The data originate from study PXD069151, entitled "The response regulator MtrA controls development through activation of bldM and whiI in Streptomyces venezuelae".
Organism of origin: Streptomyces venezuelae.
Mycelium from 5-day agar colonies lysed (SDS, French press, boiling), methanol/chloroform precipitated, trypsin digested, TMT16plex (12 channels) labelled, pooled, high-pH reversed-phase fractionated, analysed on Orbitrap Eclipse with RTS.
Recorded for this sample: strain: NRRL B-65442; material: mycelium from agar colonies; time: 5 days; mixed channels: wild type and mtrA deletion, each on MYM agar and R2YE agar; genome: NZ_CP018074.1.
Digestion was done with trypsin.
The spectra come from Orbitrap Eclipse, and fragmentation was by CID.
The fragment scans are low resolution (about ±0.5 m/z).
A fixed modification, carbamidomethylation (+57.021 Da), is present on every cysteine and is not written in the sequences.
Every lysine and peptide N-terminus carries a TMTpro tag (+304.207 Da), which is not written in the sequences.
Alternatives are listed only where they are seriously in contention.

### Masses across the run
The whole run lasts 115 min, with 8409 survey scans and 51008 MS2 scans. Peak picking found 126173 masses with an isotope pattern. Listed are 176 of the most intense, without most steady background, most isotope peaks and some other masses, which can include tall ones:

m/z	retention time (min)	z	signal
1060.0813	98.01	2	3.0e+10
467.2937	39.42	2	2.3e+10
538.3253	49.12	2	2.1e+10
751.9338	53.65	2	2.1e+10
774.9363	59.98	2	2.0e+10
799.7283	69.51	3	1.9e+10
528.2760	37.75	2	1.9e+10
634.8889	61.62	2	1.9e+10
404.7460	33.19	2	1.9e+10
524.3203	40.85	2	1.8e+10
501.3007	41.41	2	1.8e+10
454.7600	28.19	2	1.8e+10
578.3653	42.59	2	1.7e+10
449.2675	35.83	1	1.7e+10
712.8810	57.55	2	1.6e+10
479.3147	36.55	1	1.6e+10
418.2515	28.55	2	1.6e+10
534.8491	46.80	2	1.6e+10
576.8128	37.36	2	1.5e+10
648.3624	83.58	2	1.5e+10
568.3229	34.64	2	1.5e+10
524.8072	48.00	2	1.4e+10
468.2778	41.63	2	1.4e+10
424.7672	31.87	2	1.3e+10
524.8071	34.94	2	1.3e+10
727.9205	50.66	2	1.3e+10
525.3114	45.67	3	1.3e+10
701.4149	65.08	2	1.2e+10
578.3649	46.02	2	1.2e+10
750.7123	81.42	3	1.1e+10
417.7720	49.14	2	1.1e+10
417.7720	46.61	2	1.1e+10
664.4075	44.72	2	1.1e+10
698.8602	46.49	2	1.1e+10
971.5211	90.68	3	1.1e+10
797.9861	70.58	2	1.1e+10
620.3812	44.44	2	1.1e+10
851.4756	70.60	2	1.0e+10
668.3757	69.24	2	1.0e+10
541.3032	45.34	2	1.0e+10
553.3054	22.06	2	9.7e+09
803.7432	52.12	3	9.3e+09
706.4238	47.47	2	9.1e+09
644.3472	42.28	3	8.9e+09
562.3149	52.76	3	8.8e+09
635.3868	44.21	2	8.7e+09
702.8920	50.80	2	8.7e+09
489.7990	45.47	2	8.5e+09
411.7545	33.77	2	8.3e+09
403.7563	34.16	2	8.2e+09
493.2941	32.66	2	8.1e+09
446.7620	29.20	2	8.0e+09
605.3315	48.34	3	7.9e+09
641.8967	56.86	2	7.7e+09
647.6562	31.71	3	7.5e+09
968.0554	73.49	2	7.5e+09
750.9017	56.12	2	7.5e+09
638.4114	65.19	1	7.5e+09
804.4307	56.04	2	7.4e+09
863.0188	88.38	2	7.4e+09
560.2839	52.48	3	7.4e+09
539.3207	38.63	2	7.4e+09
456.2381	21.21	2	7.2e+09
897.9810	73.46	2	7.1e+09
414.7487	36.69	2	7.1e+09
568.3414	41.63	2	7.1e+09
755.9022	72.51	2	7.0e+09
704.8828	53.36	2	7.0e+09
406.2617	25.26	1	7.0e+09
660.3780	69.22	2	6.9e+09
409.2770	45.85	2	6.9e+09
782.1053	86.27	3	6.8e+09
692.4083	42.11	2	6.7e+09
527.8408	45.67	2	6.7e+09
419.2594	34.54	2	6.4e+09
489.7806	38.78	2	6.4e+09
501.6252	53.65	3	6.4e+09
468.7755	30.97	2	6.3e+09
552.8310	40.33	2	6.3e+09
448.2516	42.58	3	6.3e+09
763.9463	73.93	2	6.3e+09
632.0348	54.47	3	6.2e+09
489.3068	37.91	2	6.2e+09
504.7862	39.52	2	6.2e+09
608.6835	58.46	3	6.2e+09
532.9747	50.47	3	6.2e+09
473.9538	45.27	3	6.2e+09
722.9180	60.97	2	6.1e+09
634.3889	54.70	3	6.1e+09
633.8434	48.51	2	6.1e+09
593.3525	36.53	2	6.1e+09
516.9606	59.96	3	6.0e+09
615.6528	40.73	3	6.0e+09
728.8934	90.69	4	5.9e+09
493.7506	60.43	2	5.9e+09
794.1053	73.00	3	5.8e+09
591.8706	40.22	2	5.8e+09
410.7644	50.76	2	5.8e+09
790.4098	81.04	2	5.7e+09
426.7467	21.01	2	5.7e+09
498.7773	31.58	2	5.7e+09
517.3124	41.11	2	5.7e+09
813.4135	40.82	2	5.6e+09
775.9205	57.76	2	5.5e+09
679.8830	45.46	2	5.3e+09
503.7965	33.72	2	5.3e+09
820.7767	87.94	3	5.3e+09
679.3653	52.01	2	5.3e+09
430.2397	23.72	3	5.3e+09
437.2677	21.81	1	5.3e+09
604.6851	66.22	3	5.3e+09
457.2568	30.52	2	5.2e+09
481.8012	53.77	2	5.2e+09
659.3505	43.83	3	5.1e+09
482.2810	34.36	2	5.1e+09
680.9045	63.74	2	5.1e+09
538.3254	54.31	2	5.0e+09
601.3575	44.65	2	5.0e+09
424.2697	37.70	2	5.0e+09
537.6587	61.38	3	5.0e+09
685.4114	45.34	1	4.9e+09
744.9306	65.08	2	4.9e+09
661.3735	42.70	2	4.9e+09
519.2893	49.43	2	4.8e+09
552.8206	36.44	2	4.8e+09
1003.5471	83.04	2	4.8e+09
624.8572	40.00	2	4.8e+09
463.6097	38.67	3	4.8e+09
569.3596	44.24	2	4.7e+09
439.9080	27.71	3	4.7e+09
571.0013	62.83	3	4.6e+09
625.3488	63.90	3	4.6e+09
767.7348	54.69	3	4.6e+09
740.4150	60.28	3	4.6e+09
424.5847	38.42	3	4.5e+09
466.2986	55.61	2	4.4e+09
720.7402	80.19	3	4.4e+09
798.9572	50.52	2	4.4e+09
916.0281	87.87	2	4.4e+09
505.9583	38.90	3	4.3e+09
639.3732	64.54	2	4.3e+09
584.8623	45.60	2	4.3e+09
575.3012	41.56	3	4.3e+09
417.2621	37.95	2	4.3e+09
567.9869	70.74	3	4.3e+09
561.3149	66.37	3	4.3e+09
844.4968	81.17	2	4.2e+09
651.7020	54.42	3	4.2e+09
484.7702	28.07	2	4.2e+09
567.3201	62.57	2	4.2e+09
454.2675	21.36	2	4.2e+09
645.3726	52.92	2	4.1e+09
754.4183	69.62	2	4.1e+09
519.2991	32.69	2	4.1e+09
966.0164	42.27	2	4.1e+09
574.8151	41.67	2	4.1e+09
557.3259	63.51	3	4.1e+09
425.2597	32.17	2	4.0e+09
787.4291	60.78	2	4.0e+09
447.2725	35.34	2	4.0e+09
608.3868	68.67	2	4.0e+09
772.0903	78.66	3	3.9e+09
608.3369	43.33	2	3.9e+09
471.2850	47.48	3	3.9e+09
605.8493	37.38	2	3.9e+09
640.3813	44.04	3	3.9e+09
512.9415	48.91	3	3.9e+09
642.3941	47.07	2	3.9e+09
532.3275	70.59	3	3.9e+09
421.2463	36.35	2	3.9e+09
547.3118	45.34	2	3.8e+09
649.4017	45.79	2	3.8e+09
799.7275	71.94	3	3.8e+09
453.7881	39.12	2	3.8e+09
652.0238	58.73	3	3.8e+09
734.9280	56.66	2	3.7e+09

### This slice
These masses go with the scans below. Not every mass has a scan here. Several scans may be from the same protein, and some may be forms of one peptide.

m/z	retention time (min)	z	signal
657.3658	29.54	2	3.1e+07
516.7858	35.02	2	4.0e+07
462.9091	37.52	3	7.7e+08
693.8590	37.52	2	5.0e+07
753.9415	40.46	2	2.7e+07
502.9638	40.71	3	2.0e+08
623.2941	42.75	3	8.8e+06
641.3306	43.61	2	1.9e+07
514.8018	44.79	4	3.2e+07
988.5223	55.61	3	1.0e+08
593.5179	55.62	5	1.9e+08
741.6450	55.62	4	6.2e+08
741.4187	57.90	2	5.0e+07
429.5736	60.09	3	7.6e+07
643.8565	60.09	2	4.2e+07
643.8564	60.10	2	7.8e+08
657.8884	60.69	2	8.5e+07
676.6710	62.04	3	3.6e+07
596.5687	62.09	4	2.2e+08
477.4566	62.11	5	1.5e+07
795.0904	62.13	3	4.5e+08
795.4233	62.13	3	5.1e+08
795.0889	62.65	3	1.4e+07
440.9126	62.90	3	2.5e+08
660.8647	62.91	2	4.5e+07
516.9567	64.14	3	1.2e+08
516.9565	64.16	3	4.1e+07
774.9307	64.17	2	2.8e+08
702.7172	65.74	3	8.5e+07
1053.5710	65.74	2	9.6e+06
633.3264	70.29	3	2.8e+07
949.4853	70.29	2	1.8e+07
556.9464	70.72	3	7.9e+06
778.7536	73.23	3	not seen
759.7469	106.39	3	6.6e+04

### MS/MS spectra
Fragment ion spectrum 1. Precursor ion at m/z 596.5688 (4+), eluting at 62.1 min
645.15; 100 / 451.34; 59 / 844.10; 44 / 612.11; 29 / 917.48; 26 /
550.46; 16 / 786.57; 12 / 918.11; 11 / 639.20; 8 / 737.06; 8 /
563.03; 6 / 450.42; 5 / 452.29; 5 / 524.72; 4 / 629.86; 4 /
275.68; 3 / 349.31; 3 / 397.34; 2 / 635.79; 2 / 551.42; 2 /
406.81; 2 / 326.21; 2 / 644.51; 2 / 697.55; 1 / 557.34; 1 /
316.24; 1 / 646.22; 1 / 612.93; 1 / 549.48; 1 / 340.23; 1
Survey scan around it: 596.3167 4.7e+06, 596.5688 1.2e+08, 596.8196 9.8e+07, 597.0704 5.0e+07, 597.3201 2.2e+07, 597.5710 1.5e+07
Putative peptide: NPYNPSHETGAVDFVK
Estimated confidence: highly likely
Protein: Serine protease (DEJ46_26290, A0A5P2AVL0)
Fragment ions:
y(2)^2+: 275.68
y(3)^2+: 349.31
b(4)^2+: 397.34
y(1): 451.34
y(1) isotope: 452.29
y(2): 550.46
y(2) isotope: 551.42
b(11)^2+: 737.06
b(12)^2+: 786.57
b(13)^2+: 844.10
b(14)^2+: 917.48

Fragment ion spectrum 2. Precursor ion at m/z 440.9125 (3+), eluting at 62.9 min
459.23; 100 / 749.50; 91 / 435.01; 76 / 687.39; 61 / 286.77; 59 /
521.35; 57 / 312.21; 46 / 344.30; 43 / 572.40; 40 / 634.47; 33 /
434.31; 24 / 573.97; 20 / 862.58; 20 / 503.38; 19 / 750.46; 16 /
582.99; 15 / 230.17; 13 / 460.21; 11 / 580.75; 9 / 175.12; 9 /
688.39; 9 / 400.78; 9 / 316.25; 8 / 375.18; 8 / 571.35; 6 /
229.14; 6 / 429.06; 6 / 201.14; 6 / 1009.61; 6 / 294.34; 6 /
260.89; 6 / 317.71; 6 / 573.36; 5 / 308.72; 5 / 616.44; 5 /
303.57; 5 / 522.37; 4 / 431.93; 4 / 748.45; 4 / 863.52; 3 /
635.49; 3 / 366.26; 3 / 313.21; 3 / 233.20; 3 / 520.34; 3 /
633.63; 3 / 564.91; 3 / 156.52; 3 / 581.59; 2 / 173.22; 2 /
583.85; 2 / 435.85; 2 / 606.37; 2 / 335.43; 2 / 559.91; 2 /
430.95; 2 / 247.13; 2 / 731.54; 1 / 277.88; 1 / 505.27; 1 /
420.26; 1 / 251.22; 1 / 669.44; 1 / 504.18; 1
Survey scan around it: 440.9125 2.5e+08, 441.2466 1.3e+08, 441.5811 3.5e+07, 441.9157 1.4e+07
Putative peptide: ESLDLFHR
Estimated confidence: almost certain
Protein: Secreted protein (DEJ46_26665, A0A5P2AX73)
Fragment ions:
y(1): 175.12
y(3)^2+ or y(5)^3+: 230.17
y(4)^2+: 286.77
y(2): 312.21
y(5)^2+: 344.30
b(4)-H2O^2+: 366.26
b(4)^2+: 375.18
y(6)^2+: 400.78
b(5)^2+: 431.93
b(1): 434.31
p-H2O^3+: 435.01
y(3): 459.23
y(3) isotope: 460.21
b(2)-H2O: 503.38
b(2)-H2O isotope: 504.18
b(2): 521.35
b(2) isotope: 522.37
b(7)-H2O^2+: 564.91
y(4): 572.40
y(4) isotope: 573.36
b(7)^2+: 573.97
b(3)-H2O: 616.44
b(3): 634.47
b(3) isotope: 635.49
y(5): 687.39
y(5) isotope: 688.39
b(4): 749.50
b(4) isotope: 750.46
b(5): 862.58
b(5) isotope: 863.52
b(6): 1009.61

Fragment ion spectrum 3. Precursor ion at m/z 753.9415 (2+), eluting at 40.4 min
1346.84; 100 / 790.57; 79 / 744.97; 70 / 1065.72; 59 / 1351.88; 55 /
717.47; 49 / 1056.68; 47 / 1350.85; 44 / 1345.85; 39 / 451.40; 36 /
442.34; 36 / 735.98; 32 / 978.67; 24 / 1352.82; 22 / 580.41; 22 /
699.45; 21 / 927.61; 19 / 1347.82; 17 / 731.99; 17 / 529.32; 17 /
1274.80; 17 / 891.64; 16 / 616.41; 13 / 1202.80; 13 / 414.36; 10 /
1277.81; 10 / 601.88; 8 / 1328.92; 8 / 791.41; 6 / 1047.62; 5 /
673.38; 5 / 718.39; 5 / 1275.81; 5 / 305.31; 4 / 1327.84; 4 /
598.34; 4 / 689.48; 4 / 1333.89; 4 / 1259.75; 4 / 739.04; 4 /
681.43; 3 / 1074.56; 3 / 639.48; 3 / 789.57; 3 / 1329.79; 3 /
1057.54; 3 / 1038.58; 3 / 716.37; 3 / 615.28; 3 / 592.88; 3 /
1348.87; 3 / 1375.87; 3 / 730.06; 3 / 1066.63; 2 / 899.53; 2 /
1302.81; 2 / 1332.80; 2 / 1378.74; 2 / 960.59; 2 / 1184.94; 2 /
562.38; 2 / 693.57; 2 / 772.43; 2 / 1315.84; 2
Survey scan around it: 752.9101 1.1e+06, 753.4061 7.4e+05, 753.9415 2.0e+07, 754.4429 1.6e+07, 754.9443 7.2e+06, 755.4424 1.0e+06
Putative peptide: HSSTPIEK
Estimated confidence: almost certain
Protein: ATP-dependent Clp protease proteolytic subunit (clpP, A0A5P2AVM7)
Fragment ions:
a(1): 414.36
b(1): 442.34
y(1): 451.40
b(2): 529.32
y(2)-H2O: 562.38
y(2): 580.41
b(3)-H2O: 598.34
b(3): 616.41
a(4): 689.48
y(3): 693.57
b(4)-H2O: 699.45
b(4): 717.47
b(4) isotope: 718.39
p-H2O^2+: 744.97
y(4): 790.57
y(4) isotope: 791.41
y(5): 891.64
b(6): 927.61
y(6)-H2O: 960.59
y(6): 978.67
b(7)-H2O: 1038.58
y(7)-H2O: 1047.62
b(7): 1056.68
b(7) isotope: 1057.54
y(7): 1065.72
y(7) isotope: 1066.63

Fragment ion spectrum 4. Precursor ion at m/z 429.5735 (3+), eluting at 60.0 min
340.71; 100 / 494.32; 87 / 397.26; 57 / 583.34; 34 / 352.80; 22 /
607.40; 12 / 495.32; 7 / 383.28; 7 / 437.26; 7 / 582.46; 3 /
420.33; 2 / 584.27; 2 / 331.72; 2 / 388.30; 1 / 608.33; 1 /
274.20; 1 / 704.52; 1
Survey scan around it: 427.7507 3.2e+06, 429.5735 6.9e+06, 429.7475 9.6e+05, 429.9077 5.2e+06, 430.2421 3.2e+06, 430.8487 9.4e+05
Putative peptide: DYPIGYVR
Estimated confidence: almost certain
Protein: Oxidoreductase (DEJ46_02575, A0A5P2AK18)
Fragment ions:
y(2): 274.20
b(3)^2+: 340.71
y(6)^2+: 352.80
b(4)^2+: 397.26
y(3): 437.26
y(4): 494.32
y(4) isotope: 495.32
b(2): 583.34
b(2) isotope: 584.27
y(5): 607.40
y(5) isotope: 608.33
y(6): 704.52

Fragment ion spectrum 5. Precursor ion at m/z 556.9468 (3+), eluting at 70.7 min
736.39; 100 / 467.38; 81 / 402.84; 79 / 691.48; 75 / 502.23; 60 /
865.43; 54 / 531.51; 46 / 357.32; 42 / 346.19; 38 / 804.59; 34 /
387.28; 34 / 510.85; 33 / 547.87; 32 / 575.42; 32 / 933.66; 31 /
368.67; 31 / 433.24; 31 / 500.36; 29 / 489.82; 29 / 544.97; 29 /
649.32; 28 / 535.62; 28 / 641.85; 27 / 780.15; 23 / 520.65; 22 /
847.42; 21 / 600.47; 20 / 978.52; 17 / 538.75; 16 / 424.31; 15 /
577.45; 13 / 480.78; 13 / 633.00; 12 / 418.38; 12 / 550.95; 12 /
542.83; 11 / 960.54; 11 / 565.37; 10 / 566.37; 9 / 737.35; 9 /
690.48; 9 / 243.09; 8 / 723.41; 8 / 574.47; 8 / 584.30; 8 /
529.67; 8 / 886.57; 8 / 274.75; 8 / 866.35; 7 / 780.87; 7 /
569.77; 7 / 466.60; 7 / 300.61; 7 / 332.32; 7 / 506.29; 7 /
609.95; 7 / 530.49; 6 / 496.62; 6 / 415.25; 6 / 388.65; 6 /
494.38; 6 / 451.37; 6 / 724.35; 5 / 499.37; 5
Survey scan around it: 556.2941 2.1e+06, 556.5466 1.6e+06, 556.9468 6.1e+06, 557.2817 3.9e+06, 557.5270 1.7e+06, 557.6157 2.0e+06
Putative peptide: LLCLESM(ox)DPDR
Estimated confidence: almost certain
Protein: ATP-dependent Clp protease proteolytic subunit (clpP, A0A5P2AVM7)
Fragment ions:
y(6)^2+: 368.67
y(3): 387.28
b(1): 418.38
y(7)-H2O^2+: 424.31
y(7)^2+: 433.24
b(5)^2+: 467.38
y(8)-H2O^2+: 480.78
y(8)^2+: 489.82
y(4): 502.23
b(6)^2+: 510.85
b(2): 531.51
y(9)^2+: 569.77
b(7)-H2O^2+: 575.42
b(7)^2+: 584.30
b(8)-H2O^2+: 633.00
b(8)^2+: 641.85
y(5): 649.32
b(9)^2+: 690.48
b(3): 691.48
y(6): 736.39
y(6) isotope: 737.35
b(4): 804.59
y(7)-H2O: 847.42
y(7): 865.43
y(7) isotope: 866.35
b(5): 933.66
y(8)-H2O: 960.54
y(8): 978.52

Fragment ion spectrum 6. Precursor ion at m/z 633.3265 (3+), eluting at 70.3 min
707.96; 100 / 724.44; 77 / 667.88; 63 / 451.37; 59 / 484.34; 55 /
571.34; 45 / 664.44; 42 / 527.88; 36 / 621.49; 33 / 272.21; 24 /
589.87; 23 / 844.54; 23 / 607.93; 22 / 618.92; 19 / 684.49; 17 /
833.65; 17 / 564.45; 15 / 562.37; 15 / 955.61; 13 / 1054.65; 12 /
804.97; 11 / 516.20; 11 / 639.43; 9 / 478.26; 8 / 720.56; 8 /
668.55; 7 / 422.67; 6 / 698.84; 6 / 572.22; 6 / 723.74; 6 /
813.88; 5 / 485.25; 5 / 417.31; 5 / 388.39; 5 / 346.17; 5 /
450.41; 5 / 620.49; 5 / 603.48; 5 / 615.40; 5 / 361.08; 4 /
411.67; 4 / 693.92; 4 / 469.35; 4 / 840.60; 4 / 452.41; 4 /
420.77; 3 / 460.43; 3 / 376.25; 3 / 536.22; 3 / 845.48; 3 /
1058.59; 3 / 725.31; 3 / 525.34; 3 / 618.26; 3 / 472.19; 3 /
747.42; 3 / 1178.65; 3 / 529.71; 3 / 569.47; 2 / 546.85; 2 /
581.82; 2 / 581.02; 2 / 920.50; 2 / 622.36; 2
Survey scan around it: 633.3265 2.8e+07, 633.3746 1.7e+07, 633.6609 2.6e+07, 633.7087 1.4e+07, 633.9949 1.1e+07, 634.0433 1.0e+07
Putative peptide: YLSTADVCLSPDPR
Estimated confidence: almost certain
Protein: Glycosyltransferase WbuB (DEJ50_29900, A0A5P2D8C4)
Fragment ions:
y(2): 272.21
y(4): 484.34
y(4) isotope: 485.25
b(7)^2+: 527.88
b(2)-NH3: 564.45
y(5): 571.34
y(5) isotope: 572.22
b(8)^2+: 607.93
b(9)^2+: 664.44
b(3): 668.55
y(6): 684.49
b(10)^2+: 707.96
b(11)-H2O^2+: 747.42
b(12)-H2O^2+: 804.97
b(5): 840.60
y(7): 844.54
y(7) isotope: 845.48
b(6): 955.61
b(7): 1054.65
y(9): 1058.59

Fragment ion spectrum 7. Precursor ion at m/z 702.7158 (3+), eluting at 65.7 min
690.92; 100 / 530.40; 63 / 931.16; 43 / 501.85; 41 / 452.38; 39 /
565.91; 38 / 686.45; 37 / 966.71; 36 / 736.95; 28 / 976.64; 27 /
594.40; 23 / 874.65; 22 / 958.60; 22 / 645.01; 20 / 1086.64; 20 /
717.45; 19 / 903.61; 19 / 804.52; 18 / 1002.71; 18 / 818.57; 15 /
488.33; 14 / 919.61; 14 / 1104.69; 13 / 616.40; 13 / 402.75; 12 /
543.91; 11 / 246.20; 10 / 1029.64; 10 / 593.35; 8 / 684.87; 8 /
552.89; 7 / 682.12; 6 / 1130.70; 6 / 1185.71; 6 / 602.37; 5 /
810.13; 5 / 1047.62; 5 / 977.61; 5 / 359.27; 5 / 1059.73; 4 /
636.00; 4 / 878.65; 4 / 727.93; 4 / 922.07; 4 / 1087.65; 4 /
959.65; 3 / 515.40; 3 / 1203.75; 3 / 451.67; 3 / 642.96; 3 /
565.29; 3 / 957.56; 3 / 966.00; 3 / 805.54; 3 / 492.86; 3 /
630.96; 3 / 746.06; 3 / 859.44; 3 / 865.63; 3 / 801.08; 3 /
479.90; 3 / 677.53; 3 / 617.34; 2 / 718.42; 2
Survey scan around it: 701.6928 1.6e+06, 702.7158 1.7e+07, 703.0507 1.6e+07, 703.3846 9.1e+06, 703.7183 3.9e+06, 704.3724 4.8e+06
Putative peptide: EGEAIVVGAGTTTQELAR
Estimated confidence: almost certain
Protein: DeoR family transcriptional regulator (DEJ47_23795, A0A5P2BIV0)
Fragment ions:
y(2): 246.20
b(6)^2+: 452.38
y(9)-H2O^2+: 479.90
y(4): 488.33
b(7)^2+: 501.85
y(10)-H2O^2+: 515.40
b(8)^2+: 530.40
y(11)-H2O^2+: 543.91
y(11)^2+: 552.89
b(9)^2+: 565.91
b(10)^2+: 594.40
y(5): 616.40
y(5) isotope: 617.34
b(11)-H2O^2+: 636.00
y(13)-H2O^2+: 642.96
b(11)^2+: 645.01
b(12)-H2O^2+: 686.45
y(6): 717.45
y(6) isotope: 718.42
b(13)-H2O^2+: 736.95
b(13)^2+: 746.06
b(14)-H2O^2+: 801.08
b(5): 804.52
b(5) isotope: 805.54
b(14)^2+: 810.13
y(7): 818.57
b(15)-H2O^2+: 865.63
b(15)^2+: 874.65
b(6): 903.61
y(8): 919.61
b(16)-H2O^2+: 922.07
b(16)^2+: 931.16
b(17)-H2O^2+: 957.56
y(9)-H2O: 958.60
y(9)-H2O isotope: 959.65
b(17)^2+: 966.71
y(9): 976.64
y(9) isotope: 977.61
b(7): 1002.71
y(10)-H2O: 1029.64
y(10): 1047.62
b(8): 1059.73
y(11)-H2O: 1086.64
y(11): 1104.69
b(9): 1130.70
y(12)-H2O: 1185.71
y(12): 1203.75

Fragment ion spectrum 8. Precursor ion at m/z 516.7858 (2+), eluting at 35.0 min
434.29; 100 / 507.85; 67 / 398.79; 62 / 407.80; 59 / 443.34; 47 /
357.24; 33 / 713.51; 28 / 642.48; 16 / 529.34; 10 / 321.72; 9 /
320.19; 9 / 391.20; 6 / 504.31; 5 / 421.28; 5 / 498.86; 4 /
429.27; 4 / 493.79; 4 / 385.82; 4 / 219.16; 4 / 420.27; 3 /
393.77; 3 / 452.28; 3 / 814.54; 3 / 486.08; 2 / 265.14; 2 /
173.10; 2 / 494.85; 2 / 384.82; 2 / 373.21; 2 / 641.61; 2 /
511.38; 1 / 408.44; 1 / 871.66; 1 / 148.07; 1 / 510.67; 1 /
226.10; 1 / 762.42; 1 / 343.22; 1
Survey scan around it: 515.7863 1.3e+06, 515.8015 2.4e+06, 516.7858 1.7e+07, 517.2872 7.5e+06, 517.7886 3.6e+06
Putative peptide: SHLATAE
Estimated confidence: almost certain
Protein: DeoR family transcriptional regulator (DEJ47_23795, A0A5P2BIV0)
Fragment ions:
y(1): 148.07
y(2): 219.16
y(3): 320.19
b(4)^2+: 357.24
y(4)-H2O: 373.21
y(4): 391.20
b(5)^2+: 407.80
b(6)^2+: 443.34
y(5): 504.31
p-H2O^2+: 507.85
b(2)-H2O: 511.38
b(2): 529.34
b(3): 642.48
b(4): 713.51
b(5): 814.54

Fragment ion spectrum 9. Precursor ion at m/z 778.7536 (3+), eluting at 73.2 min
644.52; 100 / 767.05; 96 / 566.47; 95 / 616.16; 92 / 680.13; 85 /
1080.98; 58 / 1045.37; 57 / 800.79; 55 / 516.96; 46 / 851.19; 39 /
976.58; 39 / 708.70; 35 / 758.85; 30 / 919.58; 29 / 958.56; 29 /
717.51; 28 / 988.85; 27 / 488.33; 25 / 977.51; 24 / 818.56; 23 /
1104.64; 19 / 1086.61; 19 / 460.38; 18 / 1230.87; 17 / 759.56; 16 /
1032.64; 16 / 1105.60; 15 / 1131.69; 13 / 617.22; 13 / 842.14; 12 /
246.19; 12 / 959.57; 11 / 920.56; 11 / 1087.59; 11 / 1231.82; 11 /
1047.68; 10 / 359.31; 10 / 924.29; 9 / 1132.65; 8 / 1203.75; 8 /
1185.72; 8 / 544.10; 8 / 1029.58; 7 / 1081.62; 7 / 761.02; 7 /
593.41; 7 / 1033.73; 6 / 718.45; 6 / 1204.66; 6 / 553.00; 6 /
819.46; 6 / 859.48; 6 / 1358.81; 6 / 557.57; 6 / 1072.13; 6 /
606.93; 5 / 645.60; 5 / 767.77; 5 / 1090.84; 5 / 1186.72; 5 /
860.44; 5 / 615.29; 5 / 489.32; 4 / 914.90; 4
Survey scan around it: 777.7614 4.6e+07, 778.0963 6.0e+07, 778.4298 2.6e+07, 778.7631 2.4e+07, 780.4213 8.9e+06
Relative to scan 7, the neutral mass is about 228.11 Da heavier. Shared peaks include that scan's y(4), y(6), y(7), y(9), y(10), y(11), y(11)^2+ and y(12). Moved by the same mass, divided by the ion's charge: scan 7's b(5) to 1032.64 (b(7) here), b(6) to 1131.69 (b(8) here), b(6)^2+ to 566.47 (b(8)^2+ here), b(7) to 1230.87 (b(9) here), b(7)^2+ to 616.16 (b(9)^2+ here).
Putative peptide: VEEGEAIVVGAGTTTQELAR
Estimated confidence: almost certain
Protein: DeoR family transcriptional regulator (DEJ47_23795, A0A5P2BIV0)
Fragment ions:
y(2): 246.19
y(3): 359.31
y(8)^2+ or b(6)^2+: 460.38
y(4): 488.33
y(4) isotope: 489.32
b(7)^2+: 516.96
y(11)^2+: 553.00
b(8)^2+: 566.47
y(12)-H2O^2+: 593.41
b(9)^2+: 616.16
b(10)^2+: 644.52
b(11)^2+: 680.13
y(14)^2+ or b(12)^2+: 708.70
y(6): 717.51
y(6) isotope: 718.45
b(13)^2+: 758.85
b(14)-H2O^2+: 800.79
y(7): 818.56
y(7) isotope: 819.46
b(15)-H2O^2+: 851.19
y(8) or b(6): 919.58
b(16)^2+: 924.29
y(9)-H2O: 958.56
y(9): 976.58
y(9) isotope: 977.51
b(17)^2+: 988.85
y(10)-H2O: 1029.58
b(7): 1032.64
b(7) isotope: 1033.73
b(18)^2+: 1045.37
y(10): 1047.68
b(19)^2+: 1080.98
y(11)-H2O: 1086.61
y(11)-H2O isotope: 1087.59
y(11): 1104.64
y(11) isotope: 1105.60
b(8): 1131.69
b(8) isotope: 1132.65
y(12)-H2O: 1185.72
y(12): 1203.75
y(12) isotope: 1204.66
b(9): 1230.87
b(9) isotope: 1231.82
b(11): 1358.81

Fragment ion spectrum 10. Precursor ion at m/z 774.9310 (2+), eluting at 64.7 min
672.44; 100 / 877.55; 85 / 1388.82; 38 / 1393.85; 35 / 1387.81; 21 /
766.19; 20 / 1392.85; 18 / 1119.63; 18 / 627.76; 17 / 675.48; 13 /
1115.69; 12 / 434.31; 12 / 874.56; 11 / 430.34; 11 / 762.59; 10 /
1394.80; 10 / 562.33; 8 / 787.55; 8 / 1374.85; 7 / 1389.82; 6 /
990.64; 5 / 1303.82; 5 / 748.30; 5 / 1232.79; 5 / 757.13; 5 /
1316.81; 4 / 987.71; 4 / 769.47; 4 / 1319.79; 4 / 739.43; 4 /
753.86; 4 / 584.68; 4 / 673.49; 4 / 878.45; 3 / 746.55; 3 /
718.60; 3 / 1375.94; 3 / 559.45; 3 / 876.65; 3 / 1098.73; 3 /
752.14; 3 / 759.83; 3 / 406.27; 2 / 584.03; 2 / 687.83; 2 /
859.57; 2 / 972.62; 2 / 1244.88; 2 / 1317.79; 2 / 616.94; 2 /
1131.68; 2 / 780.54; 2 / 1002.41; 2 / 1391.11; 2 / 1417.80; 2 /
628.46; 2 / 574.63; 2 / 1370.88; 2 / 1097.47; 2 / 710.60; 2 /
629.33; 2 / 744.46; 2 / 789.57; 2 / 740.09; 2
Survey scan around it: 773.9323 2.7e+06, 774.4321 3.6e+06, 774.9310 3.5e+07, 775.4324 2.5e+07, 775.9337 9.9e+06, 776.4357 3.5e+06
Putative peptide: EQLSDLEIAAR
Estimated confidence: almost certain
Protein: ATP-dependent Clp protease proteolytic subunit (clpP, A0A5P2AVM7)
Fragment ions:
a(1): 406.27
y(4): 430.34
b(1): 434.31
y(5): 559.45
b(2): 562.33
y(6): 672.44
y(6) isotope: 673.49
b(3): 675.48
b(4)-H2O: 744.46
b(4): 762.59
p-H2O^2+: 766.19
y(7)-H2O: 769.47
y(7): 787.55
b(5)-H2O: 859.57
y(8): 874.56
b(5): 877.55
b(5) isotope: 878.45
b(6)-H2O: 972.62
y(9): 987.71
b(6): 990.64
y(10)-NH3: 1098.73
y(10): 1115.69
b(7): 1119.63
b(8): 1232.79
b(9): 1303.82
b(10): 1374.85
b(10) isotope: 1375.94

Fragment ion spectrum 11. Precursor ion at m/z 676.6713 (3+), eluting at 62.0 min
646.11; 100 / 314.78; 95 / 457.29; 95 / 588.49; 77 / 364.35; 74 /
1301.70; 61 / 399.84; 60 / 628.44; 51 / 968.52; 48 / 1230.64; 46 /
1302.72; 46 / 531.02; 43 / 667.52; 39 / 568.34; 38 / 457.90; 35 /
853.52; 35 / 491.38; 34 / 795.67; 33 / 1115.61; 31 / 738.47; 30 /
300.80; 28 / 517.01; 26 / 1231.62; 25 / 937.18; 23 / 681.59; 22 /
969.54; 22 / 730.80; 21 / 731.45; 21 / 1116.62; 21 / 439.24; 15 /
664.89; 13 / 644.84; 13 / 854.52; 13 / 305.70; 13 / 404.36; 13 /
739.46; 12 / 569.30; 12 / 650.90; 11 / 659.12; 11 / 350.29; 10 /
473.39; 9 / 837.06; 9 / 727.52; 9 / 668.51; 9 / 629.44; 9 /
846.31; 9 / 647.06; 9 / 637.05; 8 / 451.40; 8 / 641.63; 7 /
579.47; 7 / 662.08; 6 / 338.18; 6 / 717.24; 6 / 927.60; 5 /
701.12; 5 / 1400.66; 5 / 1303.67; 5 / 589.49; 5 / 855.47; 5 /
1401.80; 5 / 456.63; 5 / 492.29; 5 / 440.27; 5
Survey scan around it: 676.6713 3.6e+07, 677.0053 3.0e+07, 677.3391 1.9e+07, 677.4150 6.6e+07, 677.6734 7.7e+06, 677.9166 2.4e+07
Putative peptide: VSHVADFDDAVETYR
Estimated confidence: almost certain
Protein: Oxidoreductase (DEJ46_02575, A0A5P2AK18)
Fragment ions:
b(3)^2+: 314.78
y(2): 338.18
b(4)^2+: 364.35
b(5)^2+: 399.84
b(1): 404.36
y(3): 439.24
y(3) isotope: 440.27
b(6)^2+: 457.29
b(2)-H2O: 473.39
b(2): 491.38
b(2) isotope: 492.29
b(7)^2+: 531.02
y(4): 568.34
y(4) isotope: 569.30
b(8)-H2O^2+: 579.47
b(8)^2+: 588.49
b(3): 628.44
b(3) isotope: 629.44
b(9)-H2O^2+: 637.05
b(9)^2+: 646.11
y(5): 667.52
y(5) isotope: 668.51
b(10)^2+: 681.59
y(12)^2+: 701.12
b(4): 727.52
b(11)^2+: 730.80
y(6): 738.47
y(6) isotope: 739.46
b(12)^2+: 795.67
b(13)-H2O^2+: 837.06
b(13)^2+: 846.31
y(7): 853.52
y(7) isotope: 854.52
b(14)^2+: 927.60
y(8): 968.52
y(8) isotope: 969.54
y(9): 1115.61
y(9) isotope: 1116.62
y(10): 1230.64
y(10) isotope: 1231.62
y(11): 1301.70
y(11) isotope: 1302.72
y(12): 1400.66
y(12) isotope: 1401.80

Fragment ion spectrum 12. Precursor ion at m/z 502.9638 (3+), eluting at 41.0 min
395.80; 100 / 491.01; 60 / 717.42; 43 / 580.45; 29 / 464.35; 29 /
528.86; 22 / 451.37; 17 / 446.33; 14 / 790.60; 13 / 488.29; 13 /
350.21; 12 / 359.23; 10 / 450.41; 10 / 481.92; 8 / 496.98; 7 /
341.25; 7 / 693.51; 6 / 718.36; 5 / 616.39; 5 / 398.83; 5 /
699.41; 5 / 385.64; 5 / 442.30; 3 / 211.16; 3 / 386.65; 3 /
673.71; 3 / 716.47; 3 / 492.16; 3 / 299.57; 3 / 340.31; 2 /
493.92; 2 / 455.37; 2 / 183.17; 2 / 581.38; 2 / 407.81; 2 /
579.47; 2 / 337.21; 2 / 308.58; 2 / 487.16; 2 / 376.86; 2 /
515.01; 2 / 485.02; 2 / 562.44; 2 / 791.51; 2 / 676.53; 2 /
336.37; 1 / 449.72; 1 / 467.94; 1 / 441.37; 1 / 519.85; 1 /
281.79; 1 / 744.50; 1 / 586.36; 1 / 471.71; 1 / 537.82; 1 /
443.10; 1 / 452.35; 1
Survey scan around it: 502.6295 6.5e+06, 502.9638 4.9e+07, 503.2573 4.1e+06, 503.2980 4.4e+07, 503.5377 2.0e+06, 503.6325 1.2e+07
Same neutral mass as scan 3, in a different charge state. The peaks in common include scan 3's b(1), b(3), b(4), y(1), y(2), y(3) and y(4).
Putative peptide: HSSTPIEK
Estimated confidence: almost certain
Protein: ATP-dependent Clp protease proteolytic subunit (clpP, A0A5P2AVM7)
Fragment ions:
b(4)-H2O^2+: 350.21
b(4)^2+: 359.23
y(4)^2+: 395.80
b(5)-H2O^2+: 398.83
b(5)^2+: 407.81
b(1): 442.30
y(5)^2+: 446.33
y(1): 451.37
y(1) isotope: 452.35
b(6)-H2O^2+: 455.37
b(6)^2+: 464.35
b(7)^2+: 528.86
y(2): 580.45
y(2) isotope: 581.38
b(3): 616.39
y(3): 693.51
b(4)-H2O: 699.41
b(4): 717.42
b(4) isotope: 718.36
y(4): 790.60
y(4) isotope: 791.51

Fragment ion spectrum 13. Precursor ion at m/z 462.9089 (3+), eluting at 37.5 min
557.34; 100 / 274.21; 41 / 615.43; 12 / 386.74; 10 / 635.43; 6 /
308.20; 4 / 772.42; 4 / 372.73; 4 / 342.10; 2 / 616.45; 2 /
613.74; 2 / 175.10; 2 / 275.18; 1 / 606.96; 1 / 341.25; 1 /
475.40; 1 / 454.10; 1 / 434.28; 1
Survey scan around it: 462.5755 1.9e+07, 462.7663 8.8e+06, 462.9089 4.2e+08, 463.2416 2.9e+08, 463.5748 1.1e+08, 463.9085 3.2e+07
Putative peptide: GLCHPEDVR
Estimated confidence: almost certain
Protein: Lactate 2-monooxygenase (DEJ47_04005, A0A5P2B623)
Fragment ions:
y(2): 274.21
y(5)^2+: 308.20
b(4)^2+: 386.74
b(2): 475.40
b(7)^2+: 557.34
y(5): 615.43
y(5) isotope: 616.45
b(3): 635.43
b(4): 772.42

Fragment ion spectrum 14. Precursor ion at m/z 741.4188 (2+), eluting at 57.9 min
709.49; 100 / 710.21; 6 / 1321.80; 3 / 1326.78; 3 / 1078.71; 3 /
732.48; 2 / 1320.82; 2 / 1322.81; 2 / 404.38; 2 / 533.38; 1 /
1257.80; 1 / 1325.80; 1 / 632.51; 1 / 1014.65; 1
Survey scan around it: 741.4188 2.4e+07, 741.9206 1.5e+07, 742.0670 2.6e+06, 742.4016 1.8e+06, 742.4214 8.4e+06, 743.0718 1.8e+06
Putative peptide: VEVVM(ox)TGGTLR
Estimated confidence: highly likely
Protein: DeoR family transcriptional regulator (DEJ47_23795, A0A5P2BIV0)
Fragment ions:
b(1): 404.38
b(2): 533.38
b(3): 632.51
p-H2O^2+: 732.48
y(10): 1078.71

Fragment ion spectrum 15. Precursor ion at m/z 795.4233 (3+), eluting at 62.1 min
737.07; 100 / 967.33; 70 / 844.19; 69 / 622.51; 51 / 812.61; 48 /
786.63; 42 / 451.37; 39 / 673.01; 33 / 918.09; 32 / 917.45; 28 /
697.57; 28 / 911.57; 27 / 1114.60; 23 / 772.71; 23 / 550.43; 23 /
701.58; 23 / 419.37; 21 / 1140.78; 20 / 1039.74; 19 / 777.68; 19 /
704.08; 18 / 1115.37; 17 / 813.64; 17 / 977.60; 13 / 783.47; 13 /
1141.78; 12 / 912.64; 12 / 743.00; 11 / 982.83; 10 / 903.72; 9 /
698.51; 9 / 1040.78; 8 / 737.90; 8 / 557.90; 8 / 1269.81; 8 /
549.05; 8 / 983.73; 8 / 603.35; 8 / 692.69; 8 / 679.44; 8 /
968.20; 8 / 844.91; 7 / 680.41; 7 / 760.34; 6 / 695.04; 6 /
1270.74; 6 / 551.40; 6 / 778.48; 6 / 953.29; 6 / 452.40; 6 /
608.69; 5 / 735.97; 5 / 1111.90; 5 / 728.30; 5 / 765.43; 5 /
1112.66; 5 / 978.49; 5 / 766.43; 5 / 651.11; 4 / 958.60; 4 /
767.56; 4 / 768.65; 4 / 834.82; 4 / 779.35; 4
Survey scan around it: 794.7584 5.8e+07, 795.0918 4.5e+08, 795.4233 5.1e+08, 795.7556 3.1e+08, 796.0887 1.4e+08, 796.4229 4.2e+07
Putative peptide: NPYNPSHETGAVDFVK with an M+1 precursor
Estimated confidence: almost certain
Protein: Serine protease (DEJ46_26290, A0A5P2AVL0)
Fragment ions:
b(1): 419.37
y(1): 451.37
y(1) isotope: 452.40
y(2): 550.43
y(2) isotope: 551.40
b(7)^2+: 557.90
b(8)^2+: 622.51
b(9)^2+: 673.01
b(3): 679.44
y(10)-H2O^2+: 695.04
y(3): 697.57
y(3) isotope: 698.51
b(10)^2+: 701.58
y(10)^2+: 704.08
b(11)^2+: 737.07
b(12)-H2O^2+: 777.68
b(12)^2+: 786.63
y(4): 812.61
y(4) isotope: 813.64
b(13)^2+: 844.19
y(5): 911.57
y(5) isotope: 912.64
b(14)^2+: 917.45
b(15)^2+: 967.33
b(6): 977.60
b(6) isotope: 978.49
y(6): 982.83
y(6) isotope: 983.73
y(7): 1039.74
y(7) isotope: 1040.78
b(7): 1114.60
y(8): 1140.78
y(8) isotope: 1141.78
y(9): 1269.81
y(9) isotope: 1270.74

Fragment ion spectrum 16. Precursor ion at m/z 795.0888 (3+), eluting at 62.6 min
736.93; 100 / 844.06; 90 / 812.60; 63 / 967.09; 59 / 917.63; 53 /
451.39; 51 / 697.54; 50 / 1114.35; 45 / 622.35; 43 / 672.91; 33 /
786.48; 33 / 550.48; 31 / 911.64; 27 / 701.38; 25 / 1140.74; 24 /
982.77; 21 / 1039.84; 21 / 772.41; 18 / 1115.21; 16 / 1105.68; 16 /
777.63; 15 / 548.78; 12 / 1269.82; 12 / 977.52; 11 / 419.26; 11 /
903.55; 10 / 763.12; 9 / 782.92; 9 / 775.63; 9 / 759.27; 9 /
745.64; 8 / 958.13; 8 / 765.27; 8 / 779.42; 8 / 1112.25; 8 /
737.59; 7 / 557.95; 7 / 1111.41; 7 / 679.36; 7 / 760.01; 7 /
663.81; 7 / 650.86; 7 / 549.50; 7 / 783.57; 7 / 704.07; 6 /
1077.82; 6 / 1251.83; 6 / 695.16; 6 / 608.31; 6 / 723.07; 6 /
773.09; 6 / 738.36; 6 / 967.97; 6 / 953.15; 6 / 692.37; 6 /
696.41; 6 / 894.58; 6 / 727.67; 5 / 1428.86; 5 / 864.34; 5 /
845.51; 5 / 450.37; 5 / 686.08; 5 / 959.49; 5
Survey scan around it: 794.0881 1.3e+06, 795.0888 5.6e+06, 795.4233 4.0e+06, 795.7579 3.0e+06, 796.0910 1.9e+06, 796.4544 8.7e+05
Same neutral mass as scan 1, at another charge. The peaks in common include that scan's b(11)^2+, b(12)^2+, b(13)^2+, b(14)^2+, y(1) and y(2).
Putative peptide: NPYNPSHETGAVDFVK
Estimated confidence: almost certain
Protein: Serine protease (DEJ46_26290, A0A5P2AVL0)
Fragment ions:
b(1): 419.26
y(1): 451.39
y(2): 550.48
b(7)^2+: 557.95
b(8)^2+: 622.35
b(9)^2+: 672.91
b(3): 679.36
b(10)-H2O^2+: 692.37
y(3): 697.54
b(10)^2+: 701.38
y(10)^2+: 704.07
b(11)^2+: 736.93
b(12)-H2O^2+: 777.63
b(12)^2+: 786.48
y(4): 812.60
b(13)^2+: 844.06
y(5)-NH3: 894.58
y(5): 911.64
b(14)^2+: 917.63
b(15)-H2O^2+: 958.13
b(6)-H2O: 959.49
b(15)^2+: 967.09
b(6): 977.52
y(6): 982.77
y(7): 1039.84
y(8): 1140.74
y(9)-H2O: 1251.83
y(9): 1269.82

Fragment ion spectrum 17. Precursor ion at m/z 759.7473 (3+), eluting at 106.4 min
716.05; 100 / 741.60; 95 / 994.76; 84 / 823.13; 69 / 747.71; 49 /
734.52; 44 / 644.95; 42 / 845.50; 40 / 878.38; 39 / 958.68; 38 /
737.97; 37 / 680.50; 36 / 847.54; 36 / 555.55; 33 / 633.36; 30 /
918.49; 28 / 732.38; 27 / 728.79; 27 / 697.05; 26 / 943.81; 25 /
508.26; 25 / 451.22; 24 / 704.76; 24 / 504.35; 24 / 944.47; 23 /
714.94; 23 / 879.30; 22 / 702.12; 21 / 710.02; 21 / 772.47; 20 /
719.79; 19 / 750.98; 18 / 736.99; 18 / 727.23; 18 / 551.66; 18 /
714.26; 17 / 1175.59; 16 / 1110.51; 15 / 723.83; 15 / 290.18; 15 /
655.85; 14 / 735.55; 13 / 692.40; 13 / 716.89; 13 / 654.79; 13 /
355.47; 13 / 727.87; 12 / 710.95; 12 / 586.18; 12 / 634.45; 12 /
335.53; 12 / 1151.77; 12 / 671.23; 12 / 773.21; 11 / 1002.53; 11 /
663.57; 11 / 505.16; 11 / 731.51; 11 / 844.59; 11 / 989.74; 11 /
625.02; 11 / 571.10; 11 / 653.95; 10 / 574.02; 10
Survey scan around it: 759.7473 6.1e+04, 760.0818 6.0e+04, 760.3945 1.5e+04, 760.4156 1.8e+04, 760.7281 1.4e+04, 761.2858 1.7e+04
Putative peptide: ALADAVLGSGEAALTELTDR
Estimated confidence: almost certain
Protein: ATP-dependent helicase (DEJ46_29955, A0A5P2B3B5)
Fragment ions:
y(2): 290.18
y(4): 504.35
y(5): 633.36
y(5) isotope: 634.45
b(11)^2+: 644.95
b(12)^2+: 680.50
b(13)^2+: 716.05
y(6): 734.52
y(6) isotope: 735.55
b(14)^2+: 772.47
b(15)^2+: 823.13
b(6): 845.50
y(7): 847.54
y(8): 918.49
b(7): 958.68
b(18)^2+: 994.76
y(11): 1175.59

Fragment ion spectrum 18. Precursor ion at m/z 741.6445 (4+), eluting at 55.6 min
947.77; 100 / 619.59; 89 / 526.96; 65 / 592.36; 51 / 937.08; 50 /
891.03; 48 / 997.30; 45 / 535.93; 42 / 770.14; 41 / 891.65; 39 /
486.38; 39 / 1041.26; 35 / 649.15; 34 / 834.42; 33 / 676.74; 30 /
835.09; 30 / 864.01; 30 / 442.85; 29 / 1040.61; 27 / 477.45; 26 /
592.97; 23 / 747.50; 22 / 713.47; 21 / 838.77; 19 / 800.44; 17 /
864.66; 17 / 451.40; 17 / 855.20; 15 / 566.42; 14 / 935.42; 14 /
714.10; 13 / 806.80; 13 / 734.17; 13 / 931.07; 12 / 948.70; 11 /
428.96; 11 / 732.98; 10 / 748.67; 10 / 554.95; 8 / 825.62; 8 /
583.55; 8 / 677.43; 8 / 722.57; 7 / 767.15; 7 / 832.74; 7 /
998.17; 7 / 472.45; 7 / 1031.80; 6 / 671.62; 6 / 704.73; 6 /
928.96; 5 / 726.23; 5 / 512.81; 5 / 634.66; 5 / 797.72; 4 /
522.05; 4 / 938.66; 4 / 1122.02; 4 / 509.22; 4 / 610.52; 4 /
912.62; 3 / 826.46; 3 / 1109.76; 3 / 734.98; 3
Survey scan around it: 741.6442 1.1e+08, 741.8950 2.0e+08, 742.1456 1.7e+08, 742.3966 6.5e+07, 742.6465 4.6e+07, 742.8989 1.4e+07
Putative peptide: AATAGAHSVILEADDERTEGVDK
Estimated confidence: almost certain
Protein: Serine protease (DEJ46_26290, A0A5P2AVL0)
Fragment ions:
b(7)^2+: 442.85
y(1): 451.40
b(8)^2+: 486.38
b(9)^2+: 535.93
y(7)^2+: 554.95
y(2): 566.42
b(10)^2+: 592.36
b(4): 619.59
b(11)^2+: 649.15
b(5): 676.74
b(12)^2+: 713.47
y(4): 722.57
b(6): 747.50
b(6) isotope: 748.67
y(11)^2+: 770.14
b(21)^3+ or y(20)-H2O^3+: 800.44
b(14)^2+: 806.80
y(12)-H2O^2+: 825.62
y(12)^2+: 834.42
b(22)^3+: 838.77
b(15)-H2O^2+: 855.20
y(13)^2+: 891.03
y(14)^2+: 947.77
y(15)^2+: 997.30
y(16)^2+: 1040.61
b(19)^2+: 1122.02

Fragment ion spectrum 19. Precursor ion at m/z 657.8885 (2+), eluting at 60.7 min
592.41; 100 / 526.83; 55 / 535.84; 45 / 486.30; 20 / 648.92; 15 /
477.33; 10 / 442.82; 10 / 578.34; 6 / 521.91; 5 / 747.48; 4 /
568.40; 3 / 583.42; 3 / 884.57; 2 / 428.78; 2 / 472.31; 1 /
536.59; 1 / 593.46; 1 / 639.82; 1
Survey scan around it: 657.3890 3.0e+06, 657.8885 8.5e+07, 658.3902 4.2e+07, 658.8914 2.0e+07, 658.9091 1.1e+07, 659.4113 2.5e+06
Compared with scan 18, this peptide measures about 1648.79 Da lighter. The peaks in common include that scan's b(6), b(7)^2+, b(8)^2+, b(9)^2+ and b(10)^2+.
Putative peptide: AATAGAHSVIL
Estimated confidence: almost certain
Protein: Serine protease (DEJ46_26290, A0A5P2AVL0)
Fragment ions:
b(7)^2+: 442.82
b(8)-H2O^2+: 477.33
b(8)^2+: 486.30
b(9)^2+: 535.84
y(5): 568.40
b(10)^2+: 592.41
p-H2O^2+: 648.92
b(6): 747.48
b(7): 884.57

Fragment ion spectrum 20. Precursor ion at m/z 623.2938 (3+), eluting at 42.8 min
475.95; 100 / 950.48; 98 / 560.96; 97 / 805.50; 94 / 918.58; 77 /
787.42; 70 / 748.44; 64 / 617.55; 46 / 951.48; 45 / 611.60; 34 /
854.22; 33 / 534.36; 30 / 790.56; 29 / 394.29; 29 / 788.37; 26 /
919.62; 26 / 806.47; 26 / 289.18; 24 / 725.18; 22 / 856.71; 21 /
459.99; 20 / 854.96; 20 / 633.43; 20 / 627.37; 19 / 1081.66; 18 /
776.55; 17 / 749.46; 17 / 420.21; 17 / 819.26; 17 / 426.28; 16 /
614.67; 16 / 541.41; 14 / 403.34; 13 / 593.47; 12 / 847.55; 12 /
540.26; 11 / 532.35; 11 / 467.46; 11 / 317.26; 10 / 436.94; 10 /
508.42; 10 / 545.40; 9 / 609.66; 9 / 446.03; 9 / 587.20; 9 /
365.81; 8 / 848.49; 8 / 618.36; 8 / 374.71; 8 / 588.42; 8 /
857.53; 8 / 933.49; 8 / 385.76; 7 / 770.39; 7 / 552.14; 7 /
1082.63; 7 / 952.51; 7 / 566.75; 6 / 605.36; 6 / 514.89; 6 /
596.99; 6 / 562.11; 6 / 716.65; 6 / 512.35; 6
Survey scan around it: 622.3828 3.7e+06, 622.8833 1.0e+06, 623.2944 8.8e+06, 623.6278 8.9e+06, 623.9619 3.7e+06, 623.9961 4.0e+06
Putative peptide: DGGVDGIYCSNHGGR
Estimated confidence: almost certain
Protein: Lactate 2-monooxygenase (DEJ47_04005, A0A5P2B623)
Fragment ions:
y(3): 289.18
y(7)^2+: 394.29
b(1): 420.21
y(4): 426.28
b(7)^2+: 459.99
y(8)^2+: 475.95
y(9)^2+ or b(8)-H2O^2+: 532.35
b(3): 534.36
y(5): 540.26
b(8)^2+: 541.41
y(10)^2+: 560.96
a(4): 605.36
p-H2O^3+: 617.55
y(6): 627.37
b(4): 633.43
y(14)^2+: 725.18
b(5): 748.44
b(5) isotope: 749.46
y(7)-NH3: 770.39
y(7): 787.42
y(7) isotope: 788.37
b(12)^2+: 790.56
b(6): 805.50
b(6) isotope: 806.47
b(13)^2+: 819.26
b(14)^2+: 847.55
b(7): 918.58
b(7) isotope: 919.62
y(8)-NH3: 933.49
y(8): 950.48
y(8) isotope: 951.48
b(8): 1081.66
b(8) isotope: 1082.63

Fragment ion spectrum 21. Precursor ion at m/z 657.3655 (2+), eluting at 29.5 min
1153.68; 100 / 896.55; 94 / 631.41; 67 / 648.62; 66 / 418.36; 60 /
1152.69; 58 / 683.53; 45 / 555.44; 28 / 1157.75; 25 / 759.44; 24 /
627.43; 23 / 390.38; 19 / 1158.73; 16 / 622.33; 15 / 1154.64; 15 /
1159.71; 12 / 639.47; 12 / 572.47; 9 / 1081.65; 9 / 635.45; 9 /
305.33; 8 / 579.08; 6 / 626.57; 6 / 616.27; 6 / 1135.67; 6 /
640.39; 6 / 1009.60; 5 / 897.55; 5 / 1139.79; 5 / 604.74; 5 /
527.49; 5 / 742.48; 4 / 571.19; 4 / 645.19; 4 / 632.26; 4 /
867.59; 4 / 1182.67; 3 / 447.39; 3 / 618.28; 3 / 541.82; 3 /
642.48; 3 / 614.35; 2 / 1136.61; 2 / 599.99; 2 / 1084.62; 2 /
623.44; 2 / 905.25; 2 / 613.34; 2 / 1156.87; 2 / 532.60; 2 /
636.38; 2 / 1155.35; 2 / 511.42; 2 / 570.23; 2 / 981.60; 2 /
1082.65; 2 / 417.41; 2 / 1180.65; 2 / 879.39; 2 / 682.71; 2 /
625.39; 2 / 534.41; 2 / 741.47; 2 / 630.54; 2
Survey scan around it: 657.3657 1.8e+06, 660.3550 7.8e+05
Putative peptide: IHQPSGGTGR
Estimated confidence: almost certain
Protein: ATP-dependent Clp protease proteolytic subunit (clpP, A0A5P2AVM7)
Fragment ions:
a(1) or y(4): 390.38
b(1): 418.36
y(5): 447.39
a(2): 527.49
b(2): 555.44
y(7)-H2O: 613.34
y(7)-NH3: 614.35
y(7): 631.41
y(7) isotope: 632.26
p-H2O^2+: 648.62
b(3): 683.53
y(8)-H2O: 741.47
y(8)-NH3: 742.48
y(8): 759.44
b(5): 867.59
y(9): 896.55
y(9) isotope: 897.55
b(7): 981.60
b(8): 1082.65
b(9): 1139.79

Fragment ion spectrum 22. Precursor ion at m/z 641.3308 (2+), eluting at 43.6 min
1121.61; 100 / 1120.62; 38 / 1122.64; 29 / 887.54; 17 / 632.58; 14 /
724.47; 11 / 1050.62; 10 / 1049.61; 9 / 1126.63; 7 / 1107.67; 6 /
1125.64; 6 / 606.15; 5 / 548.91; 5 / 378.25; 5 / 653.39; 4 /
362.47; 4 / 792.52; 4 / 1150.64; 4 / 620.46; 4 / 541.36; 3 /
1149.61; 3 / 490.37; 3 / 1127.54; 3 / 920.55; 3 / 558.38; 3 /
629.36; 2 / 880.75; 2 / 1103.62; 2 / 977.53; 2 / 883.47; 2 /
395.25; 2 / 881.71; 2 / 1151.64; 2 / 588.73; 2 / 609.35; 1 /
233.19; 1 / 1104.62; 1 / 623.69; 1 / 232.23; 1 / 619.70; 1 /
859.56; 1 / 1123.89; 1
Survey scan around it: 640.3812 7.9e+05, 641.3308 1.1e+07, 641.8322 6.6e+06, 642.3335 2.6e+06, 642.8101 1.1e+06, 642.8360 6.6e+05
Putative peptide: GQYAYYGR
Estimated confidence: almost certain
Protein: Flavodoxin (DEJ46_36970, A0A5P2B1W7)
Fragment ions:
y(2): 232.23
b(1): 362.47
y(3)-NH3: 378.25
y(3): 395.25
b(2): 490.37
y(4)-NH3: 541.36
y(4): 558.38
y(5): 629.36
p-H2O^2+: 632.58
b(3): 653.39
b(4): 724.47
y(6): 792.52
b(5): 887.54
y(7): 920.55
b(6): 1050.62
b(7): 1107.67

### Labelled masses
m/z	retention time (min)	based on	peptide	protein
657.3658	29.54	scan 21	IHQPSGGTGR	clpP
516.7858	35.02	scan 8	SHLATAE	DeoR family transcriptional regulator (A0A5P2BIV0)
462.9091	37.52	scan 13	GLCHPEDVR	Lactate 2-monooxygenase (A0A5P2B623)
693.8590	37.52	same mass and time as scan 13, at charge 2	GLCHPEDVR	Lactate 2-monooxygenase (A0A5P2B623)
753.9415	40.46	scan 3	HSSTPIEK	clpP
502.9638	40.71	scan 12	HSSTPIEK	clpP
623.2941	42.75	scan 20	DGGVDGIYCSNHGGR	Lactate 2-monooxygenase (A0A5P2B623)
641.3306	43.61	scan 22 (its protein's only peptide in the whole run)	GQYAYYGR	Flavodoxin (A0A5P2B1W7) (rests on one peptide)
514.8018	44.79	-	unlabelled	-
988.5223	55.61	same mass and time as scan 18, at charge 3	AATAGAHSVILEADDERTEGVDK	Serine protease (A0A5P2AVL0)
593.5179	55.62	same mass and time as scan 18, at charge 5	AATAGAHSVILEADDERTEGVDK	Serine protease (A0A5P2AVL0)
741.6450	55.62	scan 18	AATAGAHSVILEADDERTEGVDK	Serine protease (A0A5P2AVL0)
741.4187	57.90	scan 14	VEVVM(ox)TGGTLR	DeoR family transcriptional regulator (A0A5P2BIV0)
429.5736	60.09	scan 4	DYPIGYVR	Oxidoreductase (A0A5P2AK18)
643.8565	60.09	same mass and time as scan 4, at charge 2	DYPIGYVR	Oxidoreductase (A0A5P2AK18)
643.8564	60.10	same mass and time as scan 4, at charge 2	DYPIGYVR	Oxidoreductase (A0A5P2AK18)
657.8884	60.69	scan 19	AATAGAHSVIL	Serine protease (A0A5P2AVL0)
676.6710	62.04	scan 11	VSHVADFDDAVETYR	Oxidoreductase (A0A5P2AK18)
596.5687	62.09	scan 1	NPYNPSHETGAVDFVK	Serine protease (A0A5P2AVL0)
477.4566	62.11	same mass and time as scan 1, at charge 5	NPYNPSHETGAVDFVK	Serine protease (A0A5P2AVL0)
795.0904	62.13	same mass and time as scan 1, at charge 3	NPYNPSHETGAVDFVK	Serine protease (A0A5P2AVL0)
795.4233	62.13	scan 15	NPYNPSHETGAVDFVK with an M+1 precursor	Serine protease (A0A5P2AVL0)
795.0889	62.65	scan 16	NPYNPSHETGAVDFVK	Serine protease (A0A5P2AVL0)
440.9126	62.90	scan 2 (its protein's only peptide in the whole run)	ESLDLFHR	Secreted protein (A0A5P2AX73) (rests on one peptide)
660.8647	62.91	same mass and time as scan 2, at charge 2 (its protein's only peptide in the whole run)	ESLDLFHR	Secreted protein (A0A5P2AX73) (rests on one peptide)
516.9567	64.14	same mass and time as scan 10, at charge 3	EQLSDLEIAAR	clpP
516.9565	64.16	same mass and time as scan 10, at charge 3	EQLSDLEIAAR	clpP
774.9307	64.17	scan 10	EQLSDLEIAAR	clpP
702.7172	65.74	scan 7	EGEAIVVGAGTTTQELAR	DeoR family transcriptional regulator (A0A5P2BIV0)
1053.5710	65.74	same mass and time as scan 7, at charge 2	EGEAIVVGAGTTTQELAR	DeoR family transcriptional regulator (A0A5P2BIV0)
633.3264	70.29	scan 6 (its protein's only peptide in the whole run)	YLSTADVCLSPDPR	Glycosyltransferase WbuB (A0A5P2D8C4) (rests on one peptide)
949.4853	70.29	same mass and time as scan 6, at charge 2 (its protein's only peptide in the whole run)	YLSTADVCLSPDPR	Glycosyltransferase WbuB (A0A5P2D8C4) (rests on one peptide)
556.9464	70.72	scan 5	LLCLESM(ox)DPDR	clpP
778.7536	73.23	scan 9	VEEGEAIVVGAGTTTQELAR	DeoR family transcriptional regulator (A0A5P2BIV0)
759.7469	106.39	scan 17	ALADAVLGSGEAALTELTDR	ATP-dependent helicase (A0A5P2B3B5)

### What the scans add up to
- Scans 1, 15, 16, 18 and 19: 3 peptides of Serine protease (DEJ46_26290, A0A5P2AVL0). These scans cover residues 185-200 and 749-771 of its 1106 residues.
- Scans 3, 5, 10, 12 and 21: 4 peptides of ATP-dependent Clp protease proteolytic subunit (clpP, A0A5P2AVM7). These scans cover residues 66-76, 140-160 and 176-183 of its 220 residues.
- Scans 4 and 11: 2 peptides of Oxidoreductase (DEJ46_02575, A0A5P2AK18). These scans cover residues 310-317 and 342-356 of its 728 residues.
- Scans 7, 8, 9 and 14: 4 peptides of DeoR family transcriptional regulator (DEJ47_23795, A0A5P2BIV0). These scans cover residues 72-78, 90-109 and 136-146 of its 323 residues.
- Scans 13 and 20: 2 peptides of Lactate 2-monooxygenase (DEJ47_04005, A0A5P2B623). These scans cover residues 265-273 and 277-291 of its 391 residues.